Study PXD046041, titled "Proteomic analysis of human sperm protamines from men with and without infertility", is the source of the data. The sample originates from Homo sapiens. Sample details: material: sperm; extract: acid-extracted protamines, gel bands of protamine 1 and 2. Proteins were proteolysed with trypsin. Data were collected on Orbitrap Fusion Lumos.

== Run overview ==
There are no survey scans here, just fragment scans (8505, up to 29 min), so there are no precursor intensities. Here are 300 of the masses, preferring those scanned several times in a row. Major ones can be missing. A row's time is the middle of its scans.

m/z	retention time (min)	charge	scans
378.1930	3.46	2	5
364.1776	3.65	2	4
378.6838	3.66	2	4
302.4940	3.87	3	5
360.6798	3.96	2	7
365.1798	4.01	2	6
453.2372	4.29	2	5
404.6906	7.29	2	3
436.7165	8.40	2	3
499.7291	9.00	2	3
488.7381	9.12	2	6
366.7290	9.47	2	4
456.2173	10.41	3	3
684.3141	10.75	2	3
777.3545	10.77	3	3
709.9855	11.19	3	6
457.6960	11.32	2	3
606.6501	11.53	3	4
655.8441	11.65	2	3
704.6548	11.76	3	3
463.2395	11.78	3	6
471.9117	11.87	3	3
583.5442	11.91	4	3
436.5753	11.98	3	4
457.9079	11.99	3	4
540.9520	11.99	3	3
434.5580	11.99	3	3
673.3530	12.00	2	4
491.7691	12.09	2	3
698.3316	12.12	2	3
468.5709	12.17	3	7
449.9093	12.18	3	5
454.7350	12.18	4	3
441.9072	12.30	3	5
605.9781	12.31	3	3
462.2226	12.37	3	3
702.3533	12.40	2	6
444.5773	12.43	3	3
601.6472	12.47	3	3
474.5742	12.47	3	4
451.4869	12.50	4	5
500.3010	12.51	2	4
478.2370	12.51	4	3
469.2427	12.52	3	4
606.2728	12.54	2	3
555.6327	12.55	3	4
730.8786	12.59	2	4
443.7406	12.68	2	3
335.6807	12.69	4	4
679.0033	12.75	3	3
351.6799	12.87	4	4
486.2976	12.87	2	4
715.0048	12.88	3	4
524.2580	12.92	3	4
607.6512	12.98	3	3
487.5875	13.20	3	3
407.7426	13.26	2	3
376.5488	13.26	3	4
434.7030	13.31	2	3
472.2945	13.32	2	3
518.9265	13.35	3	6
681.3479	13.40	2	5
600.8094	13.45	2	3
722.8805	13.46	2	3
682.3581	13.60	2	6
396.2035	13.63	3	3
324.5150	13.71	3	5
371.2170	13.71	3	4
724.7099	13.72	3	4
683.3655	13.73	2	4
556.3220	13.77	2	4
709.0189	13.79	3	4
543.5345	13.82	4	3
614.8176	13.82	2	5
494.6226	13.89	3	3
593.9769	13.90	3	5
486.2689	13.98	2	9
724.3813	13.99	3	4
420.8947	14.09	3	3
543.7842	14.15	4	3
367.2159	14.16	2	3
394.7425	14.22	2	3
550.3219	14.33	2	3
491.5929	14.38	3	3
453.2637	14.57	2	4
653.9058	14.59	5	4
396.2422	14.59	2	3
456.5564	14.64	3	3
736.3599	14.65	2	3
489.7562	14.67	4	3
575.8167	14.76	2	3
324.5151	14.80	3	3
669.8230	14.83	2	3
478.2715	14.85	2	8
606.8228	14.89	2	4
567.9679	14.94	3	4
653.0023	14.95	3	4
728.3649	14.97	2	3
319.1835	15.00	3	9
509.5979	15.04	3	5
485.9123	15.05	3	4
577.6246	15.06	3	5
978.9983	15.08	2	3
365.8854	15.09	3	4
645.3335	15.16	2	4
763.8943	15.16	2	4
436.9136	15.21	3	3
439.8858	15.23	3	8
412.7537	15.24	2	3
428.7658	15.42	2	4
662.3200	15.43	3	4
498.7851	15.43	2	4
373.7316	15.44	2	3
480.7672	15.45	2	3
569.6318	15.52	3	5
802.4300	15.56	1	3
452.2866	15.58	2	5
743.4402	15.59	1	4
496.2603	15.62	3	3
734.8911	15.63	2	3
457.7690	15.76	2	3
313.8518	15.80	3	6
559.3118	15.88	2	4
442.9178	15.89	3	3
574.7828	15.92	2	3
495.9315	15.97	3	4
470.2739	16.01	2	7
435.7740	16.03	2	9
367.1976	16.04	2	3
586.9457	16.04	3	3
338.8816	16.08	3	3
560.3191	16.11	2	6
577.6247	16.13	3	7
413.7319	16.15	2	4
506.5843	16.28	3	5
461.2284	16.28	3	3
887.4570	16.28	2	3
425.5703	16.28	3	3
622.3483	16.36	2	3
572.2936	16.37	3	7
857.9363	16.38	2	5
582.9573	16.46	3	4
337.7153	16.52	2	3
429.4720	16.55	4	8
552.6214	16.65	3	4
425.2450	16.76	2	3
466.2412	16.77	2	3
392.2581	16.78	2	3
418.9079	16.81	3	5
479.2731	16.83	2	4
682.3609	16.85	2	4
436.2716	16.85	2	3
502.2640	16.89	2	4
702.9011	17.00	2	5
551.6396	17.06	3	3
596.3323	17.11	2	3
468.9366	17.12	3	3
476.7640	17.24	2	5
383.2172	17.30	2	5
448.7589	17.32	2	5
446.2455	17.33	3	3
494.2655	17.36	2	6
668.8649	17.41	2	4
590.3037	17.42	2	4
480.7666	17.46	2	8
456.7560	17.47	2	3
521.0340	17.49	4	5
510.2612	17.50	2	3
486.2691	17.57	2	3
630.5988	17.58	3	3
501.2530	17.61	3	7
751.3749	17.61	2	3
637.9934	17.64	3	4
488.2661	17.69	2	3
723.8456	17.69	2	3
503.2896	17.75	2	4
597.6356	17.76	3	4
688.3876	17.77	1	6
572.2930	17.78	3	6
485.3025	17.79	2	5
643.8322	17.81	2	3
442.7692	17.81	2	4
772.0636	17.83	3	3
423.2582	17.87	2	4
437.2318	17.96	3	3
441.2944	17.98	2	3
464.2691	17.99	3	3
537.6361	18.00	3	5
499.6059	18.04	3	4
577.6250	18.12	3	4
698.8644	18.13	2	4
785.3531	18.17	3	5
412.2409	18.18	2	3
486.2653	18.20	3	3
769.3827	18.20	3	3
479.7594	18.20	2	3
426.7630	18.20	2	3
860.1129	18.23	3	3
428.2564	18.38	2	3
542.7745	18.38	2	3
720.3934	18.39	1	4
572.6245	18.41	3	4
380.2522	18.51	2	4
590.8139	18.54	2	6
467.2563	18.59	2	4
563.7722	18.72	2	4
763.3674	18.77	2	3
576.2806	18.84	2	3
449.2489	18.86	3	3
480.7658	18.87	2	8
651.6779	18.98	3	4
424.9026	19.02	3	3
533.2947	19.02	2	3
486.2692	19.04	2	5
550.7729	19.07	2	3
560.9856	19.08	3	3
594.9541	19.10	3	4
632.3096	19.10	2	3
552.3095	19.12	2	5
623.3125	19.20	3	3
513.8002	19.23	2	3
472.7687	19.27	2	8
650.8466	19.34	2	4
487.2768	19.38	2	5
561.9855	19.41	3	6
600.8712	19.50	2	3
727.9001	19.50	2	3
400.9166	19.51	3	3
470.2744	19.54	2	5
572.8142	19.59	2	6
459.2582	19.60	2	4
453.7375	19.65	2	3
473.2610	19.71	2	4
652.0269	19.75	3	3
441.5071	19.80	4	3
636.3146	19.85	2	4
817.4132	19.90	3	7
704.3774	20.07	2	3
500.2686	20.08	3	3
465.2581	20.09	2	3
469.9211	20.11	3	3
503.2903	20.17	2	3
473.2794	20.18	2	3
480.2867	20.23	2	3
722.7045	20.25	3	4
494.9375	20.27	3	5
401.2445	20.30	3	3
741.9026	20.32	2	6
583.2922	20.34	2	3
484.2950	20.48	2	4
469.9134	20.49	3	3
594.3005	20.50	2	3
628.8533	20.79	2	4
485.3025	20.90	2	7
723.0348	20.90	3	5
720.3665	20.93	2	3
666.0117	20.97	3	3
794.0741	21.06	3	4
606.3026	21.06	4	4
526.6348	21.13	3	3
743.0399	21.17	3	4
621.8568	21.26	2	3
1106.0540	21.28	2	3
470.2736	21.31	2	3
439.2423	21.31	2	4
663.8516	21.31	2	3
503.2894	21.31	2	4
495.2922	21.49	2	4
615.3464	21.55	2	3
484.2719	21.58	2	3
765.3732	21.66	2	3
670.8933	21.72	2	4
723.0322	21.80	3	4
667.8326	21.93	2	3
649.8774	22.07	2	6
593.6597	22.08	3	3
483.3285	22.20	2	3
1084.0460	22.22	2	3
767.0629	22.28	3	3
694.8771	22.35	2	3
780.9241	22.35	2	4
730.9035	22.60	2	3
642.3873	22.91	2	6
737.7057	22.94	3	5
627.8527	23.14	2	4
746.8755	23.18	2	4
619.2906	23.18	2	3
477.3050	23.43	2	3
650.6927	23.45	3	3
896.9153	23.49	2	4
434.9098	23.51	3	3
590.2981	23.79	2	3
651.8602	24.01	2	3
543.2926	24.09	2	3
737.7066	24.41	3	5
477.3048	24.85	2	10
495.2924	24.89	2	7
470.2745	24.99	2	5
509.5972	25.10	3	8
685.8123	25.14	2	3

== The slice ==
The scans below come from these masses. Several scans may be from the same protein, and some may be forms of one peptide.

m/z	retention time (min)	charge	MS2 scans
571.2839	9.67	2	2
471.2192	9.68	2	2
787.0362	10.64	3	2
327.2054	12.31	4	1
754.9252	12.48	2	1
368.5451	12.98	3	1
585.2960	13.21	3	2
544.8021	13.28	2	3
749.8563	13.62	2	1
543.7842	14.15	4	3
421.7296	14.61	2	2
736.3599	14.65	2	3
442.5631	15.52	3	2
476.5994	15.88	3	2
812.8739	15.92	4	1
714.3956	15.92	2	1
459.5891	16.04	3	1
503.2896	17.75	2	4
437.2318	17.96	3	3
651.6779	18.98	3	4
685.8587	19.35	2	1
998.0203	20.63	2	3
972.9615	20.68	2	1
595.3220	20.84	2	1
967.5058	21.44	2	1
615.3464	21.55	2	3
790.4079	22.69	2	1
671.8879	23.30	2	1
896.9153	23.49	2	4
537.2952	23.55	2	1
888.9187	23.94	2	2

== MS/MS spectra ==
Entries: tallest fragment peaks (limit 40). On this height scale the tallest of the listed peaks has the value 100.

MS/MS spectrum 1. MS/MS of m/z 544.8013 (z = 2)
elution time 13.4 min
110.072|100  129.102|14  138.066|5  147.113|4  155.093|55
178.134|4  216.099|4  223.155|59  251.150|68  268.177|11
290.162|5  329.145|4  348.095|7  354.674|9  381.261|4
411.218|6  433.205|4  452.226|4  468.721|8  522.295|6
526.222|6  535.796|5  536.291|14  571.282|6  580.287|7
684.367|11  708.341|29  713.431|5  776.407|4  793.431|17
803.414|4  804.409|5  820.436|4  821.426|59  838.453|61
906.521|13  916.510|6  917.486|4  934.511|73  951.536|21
Assignment: HIGDLLQHR [0.90]
Marked peaks: 110.072 [immonium H] | 223.155 [a2] | 251.150 [b2] | 290.162 [b3-H2O] | 411.218 [y7-NH3(2+)] | 535.796 [precursor-H2O(2+)] | 536.291 [b5] | 820.436 [y7-H2O] | 821.426 [y7-NH3] | 838.453 [y7] | 934.511 [y8-NH3] | 951.536 [y8]

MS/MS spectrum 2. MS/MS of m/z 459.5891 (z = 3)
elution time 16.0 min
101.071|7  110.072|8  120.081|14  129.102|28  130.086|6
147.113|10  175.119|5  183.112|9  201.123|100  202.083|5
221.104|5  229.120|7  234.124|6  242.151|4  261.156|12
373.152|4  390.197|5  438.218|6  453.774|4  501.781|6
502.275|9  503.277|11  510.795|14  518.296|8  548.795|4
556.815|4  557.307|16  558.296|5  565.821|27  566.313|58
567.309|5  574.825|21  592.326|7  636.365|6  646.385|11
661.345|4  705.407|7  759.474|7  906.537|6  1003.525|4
Assignment: DLQNFLKKENK [0.99]
Marked peaks: 101.071 [immonium Q] | 120.081 [immonium F] | 129.102 [y1-H2O] | 130.086 [y1-NH3] | 147.113 [y1] | 201.123 [a2] | 229.120 [b2] | 242.151 [internal LQ] | 261.156 [y2] | 390.197 [y3] | 453.774 [y7(2+)] | 510.795 [y8(2+)] | 518.296 [y4] | 565.821 [y9-H2O(2+)] | 566.313 [y9-NH3(2+)] | 574.825 [y9(2+)] | 646.385 [y5] | 759.474 [y6] | 906.537 [y7]

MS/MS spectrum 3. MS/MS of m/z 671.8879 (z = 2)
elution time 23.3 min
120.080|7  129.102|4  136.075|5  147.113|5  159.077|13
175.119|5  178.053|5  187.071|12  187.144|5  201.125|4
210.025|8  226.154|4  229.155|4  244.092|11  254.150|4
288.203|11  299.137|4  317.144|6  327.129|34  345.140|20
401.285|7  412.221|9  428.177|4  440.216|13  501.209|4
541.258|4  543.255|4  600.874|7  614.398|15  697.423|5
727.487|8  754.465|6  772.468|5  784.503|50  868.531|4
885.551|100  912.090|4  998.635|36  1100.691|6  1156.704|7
Assignment: DAGTITGLNVLRI [0.99]
Marked peaks: 159.077 [a2] | 187.071 [b2] | 244.092 [b3] | 288.203 [y2] | 317.144 [a4] | 327.129 [b4-H2O] | 345.140 [b4] | 401.285 [y3] | 440.216 [b5-H2O] | 541.258 [b6-H2O] | 614.398 [y5] | 727.487 [y6] | 784.503 [y7] | 868.531 [y8-NH3] | 885.551 [y8] | 998.635 [y9] | 1156.704 [y11]

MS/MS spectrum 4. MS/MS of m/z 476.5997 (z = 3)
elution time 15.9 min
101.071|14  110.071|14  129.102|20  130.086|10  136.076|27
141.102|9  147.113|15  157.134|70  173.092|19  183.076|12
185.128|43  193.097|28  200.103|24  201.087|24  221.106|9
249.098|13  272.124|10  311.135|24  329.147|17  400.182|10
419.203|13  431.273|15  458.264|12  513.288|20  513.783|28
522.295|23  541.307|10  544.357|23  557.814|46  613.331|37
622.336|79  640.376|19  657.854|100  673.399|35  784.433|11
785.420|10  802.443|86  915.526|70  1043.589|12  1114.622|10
Assignment: LAEAQIEELRQK [0.99]
Marked peaks: 101.071 [immonium Q] | 129.102 [y1-H2O] | 130.086 [y1-NH3] | 147.113 [y1] | 157.134 [a2] | 173.092 [internal AE-CO] | 183.076 [internal AE-H2O] | 185.128 [b2] | 200.103 [internal AQ] | 201.087 [internal AE] | 272.124 [internal AEA] | 311.135 [internal EAQ-H2O] | 329.147 [internal EAQ] | 400.182 [internal AEAQ] | 431.273 [y3] | 458.264 [y7(2+)] | 513.288 [y8-H2O(2+)] | 513.783 [y8-NH3(2+)] | 522.295 [y8(2+)] | 544.357 [y4] | 557.814 [y9(2+)] | 613.331 [y10-H2O(2+)] | 622.336 [y10(2+)] | 657.854 [y11(2+)] | 673.399 [y5] | 784.433 [y6-H2O] | 785.420 [y6-NH3] | 802.443 [y6] | 915.526 [y7] | 1043.589 [y8] | 1114.622 [y9]

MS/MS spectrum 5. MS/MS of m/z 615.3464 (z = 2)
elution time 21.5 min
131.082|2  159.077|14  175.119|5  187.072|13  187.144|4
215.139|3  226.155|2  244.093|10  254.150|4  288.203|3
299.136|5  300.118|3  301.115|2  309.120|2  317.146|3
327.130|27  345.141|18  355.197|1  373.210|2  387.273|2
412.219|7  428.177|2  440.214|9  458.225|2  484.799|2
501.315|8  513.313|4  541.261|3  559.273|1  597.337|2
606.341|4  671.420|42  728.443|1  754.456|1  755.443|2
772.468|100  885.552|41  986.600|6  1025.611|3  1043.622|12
Against scan 3, this peptide measures about 113.08 Da lighter. Recurring here: that scan's b2, b3 and b4. Moved by the same mass: scan 3's y2 to 175.119 (y1 here), y3 to 288.203 (y2 here), y5 to 501.315 (y4 here), y7 to 671.420 (y6 here), y8 to 772.468 (y7 here).
Assignment: DAGTITGLNVLR [0.99]
Marked peaks: 159.077 [a2] | 175.119 [y1] | 187.072 [b2] | 187.144 [internal TI-CO] | 215.139 [internal TI] | 244.093 [b3] | 288.203 [y2] | 317.146 [a4] | 327.130 [b4-H2O] | 345.141 [b4] | 373.210 [internal GTIT] | 387.273 [y3] | 440.214 [b5-H2O] | 458.225 [b5] | 484.799 [y9-H2O(2+)] | 501.315 [y4] | 513.313 [y10-H2O(2+)] | 541.261 [b6-H2O] | 559.273 [b6] | 606.341 [precursor-H2O(2+)] | 671.420 [y6] | 754.456 [y7-H2O] | 755.443 [y7-NH3] | 772.468 [y7] | 885.552 [y8] | 986.600 [y9] | 1025.611 [y10-H2O] | 1043.622 [y10]

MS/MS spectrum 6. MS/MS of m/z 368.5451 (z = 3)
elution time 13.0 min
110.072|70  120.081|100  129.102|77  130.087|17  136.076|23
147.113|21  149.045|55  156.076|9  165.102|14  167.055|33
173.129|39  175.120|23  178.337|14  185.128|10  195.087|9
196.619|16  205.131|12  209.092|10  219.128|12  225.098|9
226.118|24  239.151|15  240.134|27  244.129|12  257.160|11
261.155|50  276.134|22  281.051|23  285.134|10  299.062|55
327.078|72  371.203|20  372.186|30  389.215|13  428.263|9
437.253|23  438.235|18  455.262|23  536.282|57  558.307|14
Assignment: KQPTIFQNK [0.99]
Marked peaks: 120.081 [b2-H2O(2+)] | 129.102 [y1-H2O] | 130.087 [y1-NH3] | 147.113 [y1] | 219.128 [b4-H2O(2+)] | 239.151 [b2-H2O] | 240.134 [b2-NH3] | 244.129 [y2-NH3] | 257.160 [b2] | 261.155 [y2] | 371.203 [y3-H2O] | 372.186 [y3-NH3] | 389.215 [y3] | 437.253 [b4-H2O] | 438.235 [b4-NH3] | 455.262 [b4] | 536.282 [y4]

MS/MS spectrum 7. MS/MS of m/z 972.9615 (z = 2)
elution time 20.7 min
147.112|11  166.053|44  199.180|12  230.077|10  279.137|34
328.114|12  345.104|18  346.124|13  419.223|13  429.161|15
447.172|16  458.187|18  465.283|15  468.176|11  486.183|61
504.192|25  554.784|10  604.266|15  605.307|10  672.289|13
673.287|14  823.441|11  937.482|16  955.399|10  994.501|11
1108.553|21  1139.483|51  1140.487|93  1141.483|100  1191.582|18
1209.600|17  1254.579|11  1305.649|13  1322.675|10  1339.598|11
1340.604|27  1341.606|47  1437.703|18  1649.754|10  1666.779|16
Assignment: unassigned

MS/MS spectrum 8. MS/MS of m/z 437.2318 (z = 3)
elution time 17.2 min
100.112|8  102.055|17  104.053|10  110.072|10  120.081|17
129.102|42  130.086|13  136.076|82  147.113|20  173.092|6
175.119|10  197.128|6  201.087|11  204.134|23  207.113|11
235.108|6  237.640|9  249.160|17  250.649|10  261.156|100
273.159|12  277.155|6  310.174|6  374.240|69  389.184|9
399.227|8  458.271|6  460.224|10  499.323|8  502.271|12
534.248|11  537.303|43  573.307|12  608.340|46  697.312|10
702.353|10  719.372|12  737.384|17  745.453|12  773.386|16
Assignment: MKEIAEAYLGGK [0.99]
Marked peaks: 102.055 [immonium E] | 104.053 [immonium M] | 129.102 [y1-H2O] | 130.086 [y1-NH3] | 136.076 [immonium Y] | 147.113 [y1] | 173.092 [internal AE-CO] | 201.087 [internal AE] | 204.134 [y2] | 207.113 [internal AY-CO] | 235.108 [internal AY] | 249.160 [internal YL-CO] | 261.156 [y3] | 277.155 [internal YL] | 374.240 [y4] | 389.184 [b3] | 502.271 [b4] | 537.303 [y5] | 573.307 [b5] | 608.340 [y6] | 702.353 [b6] | 719.372 [y7-H2O] | 737.384 [y7] | 773.386 [b7]

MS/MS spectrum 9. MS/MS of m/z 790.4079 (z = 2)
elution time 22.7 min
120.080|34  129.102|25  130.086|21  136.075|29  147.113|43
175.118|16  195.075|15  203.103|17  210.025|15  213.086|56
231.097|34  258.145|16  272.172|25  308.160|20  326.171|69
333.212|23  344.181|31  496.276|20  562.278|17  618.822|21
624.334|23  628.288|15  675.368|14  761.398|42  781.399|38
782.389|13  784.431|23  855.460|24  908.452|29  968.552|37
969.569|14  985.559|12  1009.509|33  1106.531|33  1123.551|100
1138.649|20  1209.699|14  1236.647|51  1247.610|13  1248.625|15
Assignment: ETIINTFHQYSVK [0.99]
Marked peaks: 120.080 [immonium F] | 129.102 [y1-H2O] | 130.086 [y1-NH3] | 136.075 [immonium Y] | 147.113 [y1] | 203.103 [a2] | 213.086 [b2-H2O] | 231.097 [b2] | 326.171 [b3-H2O] | 333.212 [y3] | 344.181 [b3] | 496.276 [y4] | 562.278 [y9(2+)] | 618.822 [y10(2+)] | 624.334 [y5] | 675.368 [y11(2+)] | 761.398 [y6] | 781.399 [precursor-H2O(2+)] | 908.452 [y7] | 1009.509 [y8] | 1106.531 [y9-NH3] | 1123.551 [y9] | 1236.647 [y10] | 1247.610 [b10]

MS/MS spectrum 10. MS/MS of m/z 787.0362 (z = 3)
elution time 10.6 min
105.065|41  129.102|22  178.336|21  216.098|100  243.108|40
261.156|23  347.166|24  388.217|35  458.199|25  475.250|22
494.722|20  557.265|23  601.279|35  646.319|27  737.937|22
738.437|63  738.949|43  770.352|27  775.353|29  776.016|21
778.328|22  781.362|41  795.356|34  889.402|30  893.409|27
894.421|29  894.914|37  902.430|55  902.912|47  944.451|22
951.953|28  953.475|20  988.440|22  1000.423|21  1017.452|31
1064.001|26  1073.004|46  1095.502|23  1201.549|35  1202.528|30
Assignment: unknown

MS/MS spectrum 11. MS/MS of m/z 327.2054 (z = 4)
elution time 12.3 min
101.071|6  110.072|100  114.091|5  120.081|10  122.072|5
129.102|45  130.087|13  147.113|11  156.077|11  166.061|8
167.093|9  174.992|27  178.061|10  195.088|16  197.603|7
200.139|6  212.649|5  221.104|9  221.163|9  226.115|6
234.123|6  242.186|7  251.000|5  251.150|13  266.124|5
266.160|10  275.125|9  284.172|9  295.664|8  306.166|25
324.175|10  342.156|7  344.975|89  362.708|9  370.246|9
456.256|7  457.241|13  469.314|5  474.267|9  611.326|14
Assignment: LKQVLLHQQAK [0.99]
Marked peaks: 101.071 [immonium Q] | 110.072 [immonium H] | 129.102 [y1-H2O] | 130.087 [y1-NH3] | 147.113 [y1] | 200.139 [y2-H2O] | 242.186 [b2] | 306.166 [y5(2+)] | 362.708 [y6(2+)] | 370.246 [b3] | 456.256 [y4-H2O] | 457.241 [y4-NH3] | 469.314 [b4] | 474.267 [y4] | 611.326 [y5]

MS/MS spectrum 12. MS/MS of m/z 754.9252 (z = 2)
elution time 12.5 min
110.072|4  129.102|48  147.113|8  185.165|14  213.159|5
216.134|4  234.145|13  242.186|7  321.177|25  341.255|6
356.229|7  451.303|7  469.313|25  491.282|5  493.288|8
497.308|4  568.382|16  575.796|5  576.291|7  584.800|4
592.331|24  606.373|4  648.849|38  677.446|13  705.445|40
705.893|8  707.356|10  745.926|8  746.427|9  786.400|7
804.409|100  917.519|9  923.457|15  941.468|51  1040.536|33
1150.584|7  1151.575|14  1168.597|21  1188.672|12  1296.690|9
Assignment: VLKQVHPDTGISSK [0.99]
Marked peaks: 110.072 [immonium H] | 129.102 [y1-H2O] | 147.113 [y1] | 185.165 [a2] | 213.159 [b2] | 216.134 [y2-H2O] | 234.145 [y2] | 242.186 [internal LK] | 321.177 [y3] | 341.255 [b3] | 356.229 [internal KQV] | 451.303 [b4-H2O] | 469.313 [b4] | 491.282 [y5] | 493.288 [internal KQVH] | 568.382 [b5] | 575.796 [y11-H2O(2+)] | 576.291 [y11-NH3(2+)] | 584.800 [y11(2+)] | 592.331 [y6] | 648.849 [y12(2+)] | 677.446 [a6] | 705.445 [b6] | 707.356 [y7] | 745.926 [precursor-H2O(2+)] | 746.427 [precursor-H2O(2+) 13C] | 786.400 [y8-H2O] | 804.409 [y8] | 917.519 [b8] | 923.457 [y9-H2O] | 941.468 [y9] | 1040.536 [y10] | 1150.584 [y11-H2O] | 1151.575 [y11-NH3] | 1168.597 [y11] | 1188.672 [b11] | 1296.690 [y12]

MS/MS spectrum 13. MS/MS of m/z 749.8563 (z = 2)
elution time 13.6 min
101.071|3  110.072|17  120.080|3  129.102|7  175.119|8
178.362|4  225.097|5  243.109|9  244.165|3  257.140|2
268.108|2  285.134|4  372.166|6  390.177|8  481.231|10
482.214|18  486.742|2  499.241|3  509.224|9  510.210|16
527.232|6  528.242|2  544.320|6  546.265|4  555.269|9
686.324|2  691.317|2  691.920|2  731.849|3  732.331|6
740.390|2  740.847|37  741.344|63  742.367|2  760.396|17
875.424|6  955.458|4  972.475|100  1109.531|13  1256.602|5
Assignment: QNFHPDSEAAINR [0.99]
Marked peaks: 101.071 [a1] | 110.072 [immonium H] | 120.080 [immonium F] | 175.119 [y1] | 225.097 [b2-H2O] | 243.109 [b2] | 257.140 [internal FH-CO] | 285.134 [internal FH] | 372.166 [b3-H2O] | 390.177 [b3] | 486.742 [y9(2+)] | 499.241 [a4] | 509.224 [b4-H2O] | 510.210 [b4-NH3] | 527.232 [b4] | 544.320 [y5] | 546.265 [y10-H2O(2+)] | 555.269 [y10(2+)] | 740.847 [precursor-H2O(2+)] | 741.344 [precursor-NH3(2+)] | 760.396 [y7] | 875.424 [y8] | 972.475 [y9] | 1109.531 [y10] | 1256.602 [y11]

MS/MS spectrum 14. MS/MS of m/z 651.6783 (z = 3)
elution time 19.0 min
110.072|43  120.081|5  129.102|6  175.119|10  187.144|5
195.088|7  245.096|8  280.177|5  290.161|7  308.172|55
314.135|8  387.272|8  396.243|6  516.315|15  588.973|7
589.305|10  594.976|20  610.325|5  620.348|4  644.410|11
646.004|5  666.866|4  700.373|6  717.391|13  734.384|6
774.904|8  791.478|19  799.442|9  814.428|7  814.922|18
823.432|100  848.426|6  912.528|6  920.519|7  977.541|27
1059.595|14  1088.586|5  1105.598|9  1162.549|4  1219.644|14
Assignment: LGHPDTLNQGEFKELVR [0.99]
Marked peaks: 110.072 [immonium H] | 120.081 [immonium F] | 175.119 [y1] | 195.088 [internal GH] | 280.177 [a3] | 290.161 [b3-H2O] | 308.172 [b3] | 314.135 [internal PDT] | 387.272 [y3] | 396.243 [y6(2+)] | 516.315 [y4] | 594.976 [y15(3+)] | 610.325 [y10(2+)] | 644.410 [y5] | 646.004 [precursor-NH3(3+)] | 666.866 [y11(2+)] | 717.391 [y12(2+)] | 734.384 [b7] | 774.904 [y13(2+)] | 791.478 [y6] | 814.428 [y14-H2O(2+)] | 814.922 [y14-NH3(2+)] | 823.432 [y14(2+)] | 848.426 [b8] | 920.519 [y7] | 977.541 [y8] | 1105.598 [y9] | 1162.549 [b11] | 1219.644 [y10]

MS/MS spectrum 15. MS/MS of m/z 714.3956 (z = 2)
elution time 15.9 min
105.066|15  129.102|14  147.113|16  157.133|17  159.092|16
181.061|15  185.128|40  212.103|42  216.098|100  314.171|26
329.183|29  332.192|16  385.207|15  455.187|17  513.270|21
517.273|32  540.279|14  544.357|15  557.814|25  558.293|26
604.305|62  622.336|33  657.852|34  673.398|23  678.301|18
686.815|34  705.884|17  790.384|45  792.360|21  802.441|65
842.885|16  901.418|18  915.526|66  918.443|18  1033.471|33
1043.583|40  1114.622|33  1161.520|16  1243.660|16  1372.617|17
The same neutral mass as scan 4, at another charge and at about the same time. Shared peaks include that scan's y5, y6, y7, y8, y9, y9(2+), y10(2+) and y11(2+).
Assignment: LAEAQIEELRQK [0.99]
Marked peaks: 129.102 [y1-H2O] | 147.113 [y1] | 157.133 [a2] | 185.128 [b2] | 314.171 [b3] | 385.207 [b4] | 513.270 [b5] | 544.357 [y4] | 557.814 [y9(2+)] | 622.336 [y10(2+)] | 657.852 [y11(2+)] | 673.398 [y5] | 705.884 [precursor-NH3(2+)] | 802.441 [y6] | 915.526 [y7] | 1043.583 [y8] | 1114.622 [y9] | 1243.660 [y10]
Likely also present: SQIQTPNPNQDQWSGQNAK, charge 3, m/z 714.34; its peaks: 216.098 [b2] | 329.183 [b3] | 332.192 [y3] | 517.273 [y5] | 604.305 [y6] | 790.384 [y7] | 918.443 [y8] | 1033.471 [y9] | 1161.520 [y10] | 1372.617 [y12]

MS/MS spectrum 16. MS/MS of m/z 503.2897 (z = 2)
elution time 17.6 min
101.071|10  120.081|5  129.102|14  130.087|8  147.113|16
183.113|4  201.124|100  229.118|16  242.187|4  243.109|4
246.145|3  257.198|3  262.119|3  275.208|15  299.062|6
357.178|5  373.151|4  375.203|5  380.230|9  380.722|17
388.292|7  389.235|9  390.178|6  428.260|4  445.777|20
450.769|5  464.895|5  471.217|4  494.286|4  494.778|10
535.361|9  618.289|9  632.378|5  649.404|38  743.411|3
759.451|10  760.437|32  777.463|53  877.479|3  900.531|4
Compared with scan 2, the neutral mass is about 371.18 Da lighter. Shared peaks include that scan's b2 and y1. Shifted by that mass, divided by the ion's charge: scan 2's y5 to 275.208 (y2 here), y6 to 388.292 (y3 here), y7 to 535.361 (y4 here), y9(2+) to 389.235 (y6(2+) here).
Assignment: DLQNFLKK [0.99]
Marked peaks: 101.071 [immonium Q] | 120.081 [immonium F] | 129.102 [y1-H2O] | 130.087 [y1-NH3] | 147.113 [y1] | 201.124 [a2] | 229.118 [b2] | 242.187 [internal LK] | 243.109 [internal QN] | 257.198 [y2-H2O] | 262.119 [internal NF] | 275.208 [y2] | 357.178 [b3] | 375.203 [internal NFL] | 380.722 [y6-NH3(2+)] | 388.292 [y3] | 389.235 [y6(2+)] | 390.178 [internal QNF] | 445.777 [y7(2+)] | 471.217 [b4] | 494.286 [precursor-H2O(2+)] | 494.778 [precursor-NH3(2+)] | 535.361 [y4] | 618.289 [b5] | 632.378 [y5-NH3] | 649.404 [y5] | 760.437 [y6-NH3] | 777.463 [y6]

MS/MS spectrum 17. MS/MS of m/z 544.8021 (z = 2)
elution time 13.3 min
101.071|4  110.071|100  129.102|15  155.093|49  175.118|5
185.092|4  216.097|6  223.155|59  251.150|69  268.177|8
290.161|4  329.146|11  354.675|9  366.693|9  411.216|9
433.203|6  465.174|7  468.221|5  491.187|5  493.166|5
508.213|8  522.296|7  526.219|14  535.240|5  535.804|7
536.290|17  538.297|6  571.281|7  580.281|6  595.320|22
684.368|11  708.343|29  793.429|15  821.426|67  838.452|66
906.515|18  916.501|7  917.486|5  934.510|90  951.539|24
The same precursor as scan 1 and at about the same time. Recurring here: that scan's b2, b5, y7 and y8.
Assignment: HIGDLLQHR [0.95]
Marked peaks: 101.071 [immonium Q] | 110.071 [immonium H] | 175.118 [y1] | 223.155 [a2] | 251.150 [b2] | 290.161 [b3-H2O] | 411.216 [y7-NH3(2+)] | 536.290 [b5] | 821.426 [y7-NH3] | 838.452 [y7] | 934.510 [y8-NH3] | 951.539 [y8]

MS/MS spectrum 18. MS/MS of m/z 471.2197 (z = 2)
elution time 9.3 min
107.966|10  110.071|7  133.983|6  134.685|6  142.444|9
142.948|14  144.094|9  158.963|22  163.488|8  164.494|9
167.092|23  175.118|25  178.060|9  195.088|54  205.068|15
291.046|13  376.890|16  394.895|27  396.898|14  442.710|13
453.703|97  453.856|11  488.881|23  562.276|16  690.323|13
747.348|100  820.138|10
Assignment: GHLC(cam)GNQR [0.35]; alternatively anything else [0.65]
Marked peaks: 110.071 [immonium H] | 167.092 [a2] | 175.118 [y1] | 195.088 [b2] | 442.710 [y7(2+)] | 747.348 [y6]

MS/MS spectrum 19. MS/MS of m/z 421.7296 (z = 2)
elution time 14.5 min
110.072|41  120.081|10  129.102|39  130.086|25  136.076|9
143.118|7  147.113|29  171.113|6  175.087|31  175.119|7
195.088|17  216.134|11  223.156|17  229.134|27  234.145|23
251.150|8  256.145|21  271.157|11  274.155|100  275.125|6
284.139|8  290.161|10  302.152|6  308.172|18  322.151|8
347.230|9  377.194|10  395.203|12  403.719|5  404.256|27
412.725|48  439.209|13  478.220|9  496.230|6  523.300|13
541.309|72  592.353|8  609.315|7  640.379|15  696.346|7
Assignment: not identified

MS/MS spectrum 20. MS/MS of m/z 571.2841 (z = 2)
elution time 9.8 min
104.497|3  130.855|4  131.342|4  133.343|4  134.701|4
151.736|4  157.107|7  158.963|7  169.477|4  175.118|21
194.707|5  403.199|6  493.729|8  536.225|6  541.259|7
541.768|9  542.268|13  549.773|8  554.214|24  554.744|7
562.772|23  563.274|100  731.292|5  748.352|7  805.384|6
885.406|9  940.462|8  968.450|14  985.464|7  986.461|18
Assignment: not identified

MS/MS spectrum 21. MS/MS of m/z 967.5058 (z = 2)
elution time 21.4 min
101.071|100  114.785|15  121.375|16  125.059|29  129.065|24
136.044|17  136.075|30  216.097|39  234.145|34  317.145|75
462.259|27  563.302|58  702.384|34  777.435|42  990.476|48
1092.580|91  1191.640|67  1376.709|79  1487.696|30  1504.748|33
Assignment: TSQIQGQVSEVTLTLDSK [0.90]
Marked peaks: 101.071 [immonium Q] | 216.097 [internal SQ] | 234.145 [y2] | 317.145 [b3] | 462.259 [y4] | 563.302 [y5] | 777.435 [y7] | 1092.580 [y10] | 1191.640 [y11] | 1376.709 [y13]

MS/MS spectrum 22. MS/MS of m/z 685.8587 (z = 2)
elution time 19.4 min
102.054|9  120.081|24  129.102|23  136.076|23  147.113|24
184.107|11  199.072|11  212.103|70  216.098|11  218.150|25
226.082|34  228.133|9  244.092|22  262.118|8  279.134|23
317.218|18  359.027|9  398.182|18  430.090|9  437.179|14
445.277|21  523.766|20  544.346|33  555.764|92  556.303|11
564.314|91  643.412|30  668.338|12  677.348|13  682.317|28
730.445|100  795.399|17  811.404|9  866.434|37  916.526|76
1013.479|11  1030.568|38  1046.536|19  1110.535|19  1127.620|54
Assignment: ENPNWSVVQVAK [0.99]
Marked peaks: 102.054 [a1] | 129.102 [y1-H2O] | 147.113 [y1] | 184.107 [internal NP-CO] | 212.103 [internal NP] | 216.098 [a2] | 218.150 [y2] | 226.082 [b2-H2O] | 228.133 [internal VQ] | 244.092 [b2] | 317.218 [y3] | 398.182 [internal PNW] | 437.179 [b4-H2O] | 445.277 [y4] | 544.346 [y5] | 564.314 [y10(2+)] | 643.412 [y6] | 677.348 [precursor-NH3(2+)] | 730.445 [y7] | 916.526 [y8] | 1030.568 [y9] | 1127.620 [y10]

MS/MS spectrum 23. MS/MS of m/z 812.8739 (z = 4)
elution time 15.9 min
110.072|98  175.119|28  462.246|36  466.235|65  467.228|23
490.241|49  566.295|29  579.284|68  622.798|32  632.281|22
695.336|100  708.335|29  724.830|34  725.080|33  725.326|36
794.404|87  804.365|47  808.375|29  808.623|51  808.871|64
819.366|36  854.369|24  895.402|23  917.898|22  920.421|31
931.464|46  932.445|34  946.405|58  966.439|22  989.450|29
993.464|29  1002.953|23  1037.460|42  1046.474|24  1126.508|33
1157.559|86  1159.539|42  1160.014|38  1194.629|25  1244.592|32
Assignment: (pyro)-QQLHGQEQGHHGQEEQGLSPEHVEVYER [0.99]
Marked peaks: 110.072 [immonium H] | 175.119 [y1] | 462.246 [a4] | 466.235 [y7(2+)] | 467.228 [y3] | 490.241 [b4] | 566.295 [y4] | 579.284 [y9(2+)] | 622.798 [y10(2+)] | 632.281 [b11(2+)] | 695.336 [y5] | 708.335 [y18(3+)] | 724.830 [b13(2+)] | 725.326 [b13(2+) 13C] | 794.404 [y6] | 804.365 [b7] | 808.375 [precursor-H2O(4+)] | 808.623 [precursor-NH3(4+)] | 808.871 [precursor-NH3(4+) 13C] | 917.898 [b16(2+)] | 920.421 [y24(3+)] | 931.464 [y7] | 946.405 [b17(2+)] | 989.450 [b9] | 993.464 [y17(2+)] | 1002.953 [b18(2+)] | 1037.460 [b19-H2O(2+)] | 1046.474 [b19(2+)] | 1126.508 [b10] | 1157.559 [y9] | 1244.592 [y10]

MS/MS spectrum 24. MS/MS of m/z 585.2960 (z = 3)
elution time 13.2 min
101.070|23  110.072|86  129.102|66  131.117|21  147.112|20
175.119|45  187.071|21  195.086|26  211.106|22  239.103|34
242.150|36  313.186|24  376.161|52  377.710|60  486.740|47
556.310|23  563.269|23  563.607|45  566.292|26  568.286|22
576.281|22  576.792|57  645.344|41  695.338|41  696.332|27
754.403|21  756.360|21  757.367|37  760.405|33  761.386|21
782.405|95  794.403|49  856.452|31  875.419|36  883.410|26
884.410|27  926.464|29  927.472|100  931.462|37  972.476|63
Relative to scan 13, the neutral mass is about 255.17 Da heavier. Shared peaks include scan 13's y1, y7, y8, y9 and y9(2+). Moved by the same mass: that scan's b3 to 645.344 (b5 here), b4 to 782.405 (b6 here).
Assignment: VRQNFHPDSEAAINR [0.90]
Marked peaks: 101.070 [immonium Q] | 110.072 [immonium H] | 175.119 [y1] | 486.740 [y9(2+)] | 645.344 [b5] | 760.405 [y7] | 782.405 [b6] | 875.419 [y8] | 972.476 [y9]

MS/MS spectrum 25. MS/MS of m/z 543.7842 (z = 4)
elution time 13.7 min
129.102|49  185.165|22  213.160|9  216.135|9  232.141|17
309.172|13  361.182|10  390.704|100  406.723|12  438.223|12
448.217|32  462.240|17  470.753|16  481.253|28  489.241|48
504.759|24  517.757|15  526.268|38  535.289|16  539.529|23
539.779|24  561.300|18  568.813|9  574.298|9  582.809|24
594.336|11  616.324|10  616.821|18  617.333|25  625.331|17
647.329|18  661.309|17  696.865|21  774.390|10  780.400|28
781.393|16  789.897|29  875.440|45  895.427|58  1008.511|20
Assignment: not identified
Some peaks fit a peptide that may have been co-isolated: SKQHLGGSQQLLNYKQEGR, charge 4, m/z 543.54; its peaks: 216.135 [b2] | 232.141 [y2] | 361.182 [y3] | 481.253 [b4] | 489.241 [y4] | 594.336 [b5] | 617.333 [y5] | 780.400 [y6]

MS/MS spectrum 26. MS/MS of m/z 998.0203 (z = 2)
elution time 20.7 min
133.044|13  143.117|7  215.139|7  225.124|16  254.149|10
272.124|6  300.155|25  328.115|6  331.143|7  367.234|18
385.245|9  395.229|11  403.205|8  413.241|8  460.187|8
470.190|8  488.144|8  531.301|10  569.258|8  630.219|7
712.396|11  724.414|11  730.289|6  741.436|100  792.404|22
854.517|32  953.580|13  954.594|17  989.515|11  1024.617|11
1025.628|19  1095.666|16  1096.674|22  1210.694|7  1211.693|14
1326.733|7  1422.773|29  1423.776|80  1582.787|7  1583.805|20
Assignment: ELGIC(cam)PDDAAVIPIKNNR [0.99]
Marked peaks: 133.044 [immonium C(cam)] | 215.139 [a2] | 225.124 [b2-H2O] | 300.155 [b3] | 328.115 [internal PDD] | 331.143 [internal GIC(cam)] | 385.245 [a4] | 395.229 [b4-H2O] | 403.205 [y3] | 413.241 [b4] | 470.190 [internal PDDAA] | 488.144 [internal C(cam)PDD] | 531.301 [y4] | 569.258 [internal PDDAAV] | 724.414 [y6-NH3] | 741.436 [y6] | 854.517 [y7] | 953.580 [y8] | 989.515 [precursor-NH3(2+)] | 1024.617 [y9] | 1095.666 [y10] | 1210.694 [y11] | 1422.773 [y13] | 1582.787 [y14]

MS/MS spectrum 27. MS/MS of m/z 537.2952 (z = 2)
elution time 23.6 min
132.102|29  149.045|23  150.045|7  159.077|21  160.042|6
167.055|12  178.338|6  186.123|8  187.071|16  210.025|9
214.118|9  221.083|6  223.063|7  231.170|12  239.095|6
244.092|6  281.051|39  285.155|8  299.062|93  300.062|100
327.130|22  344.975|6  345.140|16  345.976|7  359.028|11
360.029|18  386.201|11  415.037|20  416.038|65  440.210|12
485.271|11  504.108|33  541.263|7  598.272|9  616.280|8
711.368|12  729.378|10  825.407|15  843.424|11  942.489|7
Compared with scan 5, this peptide measures about 156.10 Da lighter. Recurring here: that scan's b2, b3 and b4. Shifted by that mass: that scan's y2 to 132.102 (y1 here), y3 to 231.170 (y2 here).
Assignment: DAGTITGLNVL [0.99]
Marked peaks: 132.102 [y1] | 159.077 [a2] | 187.071 [b2] | 231.170 [y2] | 244.092 [b3] | 285.155 [internal GLN] | 327.130 [b4-H2O] | 345.140 [b4] | 386.201 [internal TGLN] | 440.210 [b5-H2O] | 541.263 [b6-H2O] | 711.368 [b8-H2O] | 729.378 [b8] | 825.407 [b9-H2O] | 843.424 [b9] | 942.489 [b10]

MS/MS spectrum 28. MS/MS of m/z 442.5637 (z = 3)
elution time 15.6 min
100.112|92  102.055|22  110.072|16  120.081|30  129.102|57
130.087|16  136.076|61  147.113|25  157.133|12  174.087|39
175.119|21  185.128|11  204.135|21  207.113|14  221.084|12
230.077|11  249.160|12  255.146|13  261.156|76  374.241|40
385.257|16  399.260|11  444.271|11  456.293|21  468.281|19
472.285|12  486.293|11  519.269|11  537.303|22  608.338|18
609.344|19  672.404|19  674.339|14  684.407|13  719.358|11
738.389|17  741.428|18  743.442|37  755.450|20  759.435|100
Relative to scan 8, the neutral mass is about 16.00 Da heavier. The peaks in common include that scan's y1, y2, y3, y4, y5 and y6.
Assignment: M(ox)KEIAEAYLGGK [0.99]
Marked peaks: 102.055 [immonium E] | 129.102 [y1-H2O] | 130.087 [y1-NH3] | 136.076 [immonium Y] | 147.113 [y1] | 204.135 [y2] | 261.156 [y3] | 374.241 [y4] | 537.303 [y5] | 608.338 [y6]

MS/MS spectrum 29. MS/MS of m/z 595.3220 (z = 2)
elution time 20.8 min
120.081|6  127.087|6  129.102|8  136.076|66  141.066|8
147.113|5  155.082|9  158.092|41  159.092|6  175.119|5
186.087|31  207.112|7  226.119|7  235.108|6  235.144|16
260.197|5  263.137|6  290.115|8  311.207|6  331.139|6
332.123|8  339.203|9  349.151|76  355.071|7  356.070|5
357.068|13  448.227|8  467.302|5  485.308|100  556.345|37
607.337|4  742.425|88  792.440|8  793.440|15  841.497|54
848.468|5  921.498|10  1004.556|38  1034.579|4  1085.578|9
Assignment: NAYVWAPGALK [0.99]
Marked peaks: 127.087 [internal PG-CO] | 129.102 [y1-H2O] | 136.076 [immonium Y] | 147.113 [y1] | 155.082 [internal PG] | 158.092 [a2] | 159.092 [immonium W] | 186.087 [b2] | 207.112 [internal AY-CO] | 226.119 [internal APG] | 235.108 [internal AY] | 235.144 [internal YV-CO] | 260.197 [y2] | 263.137 [internal YV] | 331.139 [b3-H2O] | 332.123 [b3-NH3] | 339.203 [internal PGAL] | 349.151 [b3] | 485.308 [y5] | 556.345 [y6] | 742.425 [y7] | 841.497 [y8] | 1004.556 [y9]

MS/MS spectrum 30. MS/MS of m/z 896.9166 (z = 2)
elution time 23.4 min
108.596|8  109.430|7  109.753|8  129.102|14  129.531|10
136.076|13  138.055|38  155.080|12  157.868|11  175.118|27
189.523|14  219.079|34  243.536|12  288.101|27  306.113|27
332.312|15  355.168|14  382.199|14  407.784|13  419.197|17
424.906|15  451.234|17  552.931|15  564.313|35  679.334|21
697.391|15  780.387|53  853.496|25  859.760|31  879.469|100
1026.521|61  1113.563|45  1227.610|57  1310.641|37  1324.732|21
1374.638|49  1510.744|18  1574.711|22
Assignment: AM(ox)SIM(ox)NSFVTDIFER [0.99]
Marked peaks: 155.080 [b2-CH4SO] | 175.118 [y1] | 219.079 [b2] | 288.101 [b3-H2O] | 306.113 [b3] | 419.197 [b4] | 451.234 [y3] | 564.313 [y4] | 679.334 [y5] | 780.387 [y6] | 879.469 [y7] | 1026.521 [y8] | 1113.563 [y9] | 1227.610 [y10] | 1310.641 [y11-CH4SO] | 1374.638 [y11]

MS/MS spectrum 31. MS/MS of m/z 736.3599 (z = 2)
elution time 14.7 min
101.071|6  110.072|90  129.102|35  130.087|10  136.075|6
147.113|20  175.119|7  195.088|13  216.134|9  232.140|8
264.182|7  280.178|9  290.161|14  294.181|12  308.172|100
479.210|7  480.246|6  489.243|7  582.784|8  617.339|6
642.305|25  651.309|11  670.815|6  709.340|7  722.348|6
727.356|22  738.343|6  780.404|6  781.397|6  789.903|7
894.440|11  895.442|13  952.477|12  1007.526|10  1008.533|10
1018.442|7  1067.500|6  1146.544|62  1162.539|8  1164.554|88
Assignment: unknown

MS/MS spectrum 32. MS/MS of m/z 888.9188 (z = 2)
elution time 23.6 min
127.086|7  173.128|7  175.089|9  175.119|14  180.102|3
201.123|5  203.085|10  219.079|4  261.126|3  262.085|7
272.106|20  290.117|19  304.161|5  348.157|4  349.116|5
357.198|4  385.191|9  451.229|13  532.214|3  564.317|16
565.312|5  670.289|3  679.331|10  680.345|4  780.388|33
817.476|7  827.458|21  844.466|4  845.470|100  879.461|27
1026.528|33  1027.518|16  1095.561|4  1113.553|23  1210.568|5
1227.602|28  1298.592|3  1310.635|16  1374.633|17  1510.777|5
Compared with scan 30, this peptide measures about 16.00 Da lighter. The peaks in common include that scan's y3, y4, y6, y7, y8, y9, y10 and y11. Shifted by that mass: scan 30's b2 to 203.085, b3 to 290.117.
Assignment: AMSIM(ox)NSFVTDIFER [0.99]
Marked peaks: 173.128 [internal SI-CO] | 175.089 [a2] | 175.119 [y1] | 201.123 [internal SI] | 203.085 [b2] | 219.079 [internal MS] | 261.126 [internal IM(ox)] | 262.085 [internal M(ox)N] | 272.106 [b3-H2O] | 290.117 [b3] | 304.161 [y2] | 348.157 [internal SIM(ox)] | 349.116 [internal M(ox)NS] | 385.191 [b4-H2O] | 451.229 [y3] | 564.317 [y4] | 780.388 [y6] | 879.461 [y7] | 1026.528 [y8] | 1113.553 [y9] | 1210.568 [y10-NH3] | 1227.602 [y10] | 1310.635 [y11-CH4SO] | 1374.633 [y11]

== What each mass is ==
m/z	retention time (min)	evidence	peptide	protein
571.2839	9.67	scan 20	unknown	-
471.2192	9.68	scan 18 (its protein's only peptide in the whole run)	GHLC(cam)GNQR (only a guess)	ECM1, if the peptide is right (rests on one peptide)
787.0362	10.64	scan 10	unknown	-
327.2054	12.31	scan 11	LKQVLLHQQAK	LTF
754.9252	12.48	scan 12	VLKQVHPDTGISSK	H2BC1 (or a close relative)
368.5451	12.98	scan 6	KQPTIFQNK	RPS11
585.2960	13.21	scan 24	VRQNFHPDSEAAINR	FTMT
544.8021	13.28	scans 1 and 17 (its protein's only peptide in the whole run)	HIGDLLQHR	BRF2 (rests on one peptide)
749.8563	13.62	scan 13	QNFHPDSEAAINR	FTMT
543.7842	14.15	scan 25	unknown	-
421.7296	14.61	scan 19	unknown	-
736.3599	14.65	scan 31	unknown	-
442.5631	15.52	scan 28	M(ox)KEIAEAYLGGK	HSPA2
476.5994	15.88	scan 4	LAEAQIEELRQK	DIABLO
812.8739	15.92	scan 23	(pyro)-QQLHGQEQGHHGQEEQGLSPEHVEVYER	PRM2
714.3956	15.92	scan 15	LAEAQIEELRQK	DIABLO
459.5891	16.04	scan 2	DLQNFLKKENK	S100A9
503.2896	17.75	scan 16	DLQNFLKK	S100A9
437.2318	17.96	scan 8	MKEIAEAYLGGK	HSPA2
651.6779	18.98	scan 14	LGHPDTLNQGEFKELVR	S100A9
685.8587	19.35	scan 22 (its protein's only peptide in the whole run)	ENPNWSVVQVAK	HMGB4 (rests on one peptide)
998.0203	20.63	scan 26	ELGIC(cam)PDDAAVIPIKNNR	PIP
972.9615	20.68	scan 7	unknown	-
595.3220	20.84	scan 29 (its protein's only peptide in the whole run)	NAYVWAPGALK	EDDM3A (rests on one peptide)
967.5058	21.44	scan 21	TSQIQGQVSEVTLTLDSK	TGM4
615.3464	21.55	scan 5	DAGTITGLNVLR	HSPA2
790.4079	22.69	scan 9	ETIINTFHQYSVK	S100A9
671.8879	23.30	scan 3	DAGTITGLNVLRI	HSPA2
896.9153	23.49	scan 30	AM(ox)SIM(ox)NSFVTDIFER	H2BC1
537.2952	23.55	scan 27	DAGTITGLNVL	HSPA2
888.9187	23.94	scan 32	AMSIM(ox)NSFVTDIFER	H2BC1

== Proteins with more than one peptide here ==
- Scans 2, 9, 14 and 16: 4 peptides of Protein S100-A9 (S100A9, P06702). These scans cover residues 13-42 and 44-54 of its 114 residues.
- Scans 3, 5, 8, 27 and 28: 4 peptides of Heat shock-related 70 kDa protein 2 (HSPA2, P54652). These scans cover residues 128-139 and 161-173 of its 639 residues.
- Scans 12, 30 and 32: 2 peptides of Histone H2B type 1-A (H2BC1, Q96A08). These scans cover residues 46-74 of its 127 residues. 1 of the peptides could also come from a close relative.
- Scans 13 and 24: 2 peptides of Ferritin, mitochondrial (FTMT, Q8N4E7). These scans cover residues 68-82 of its 242 residues.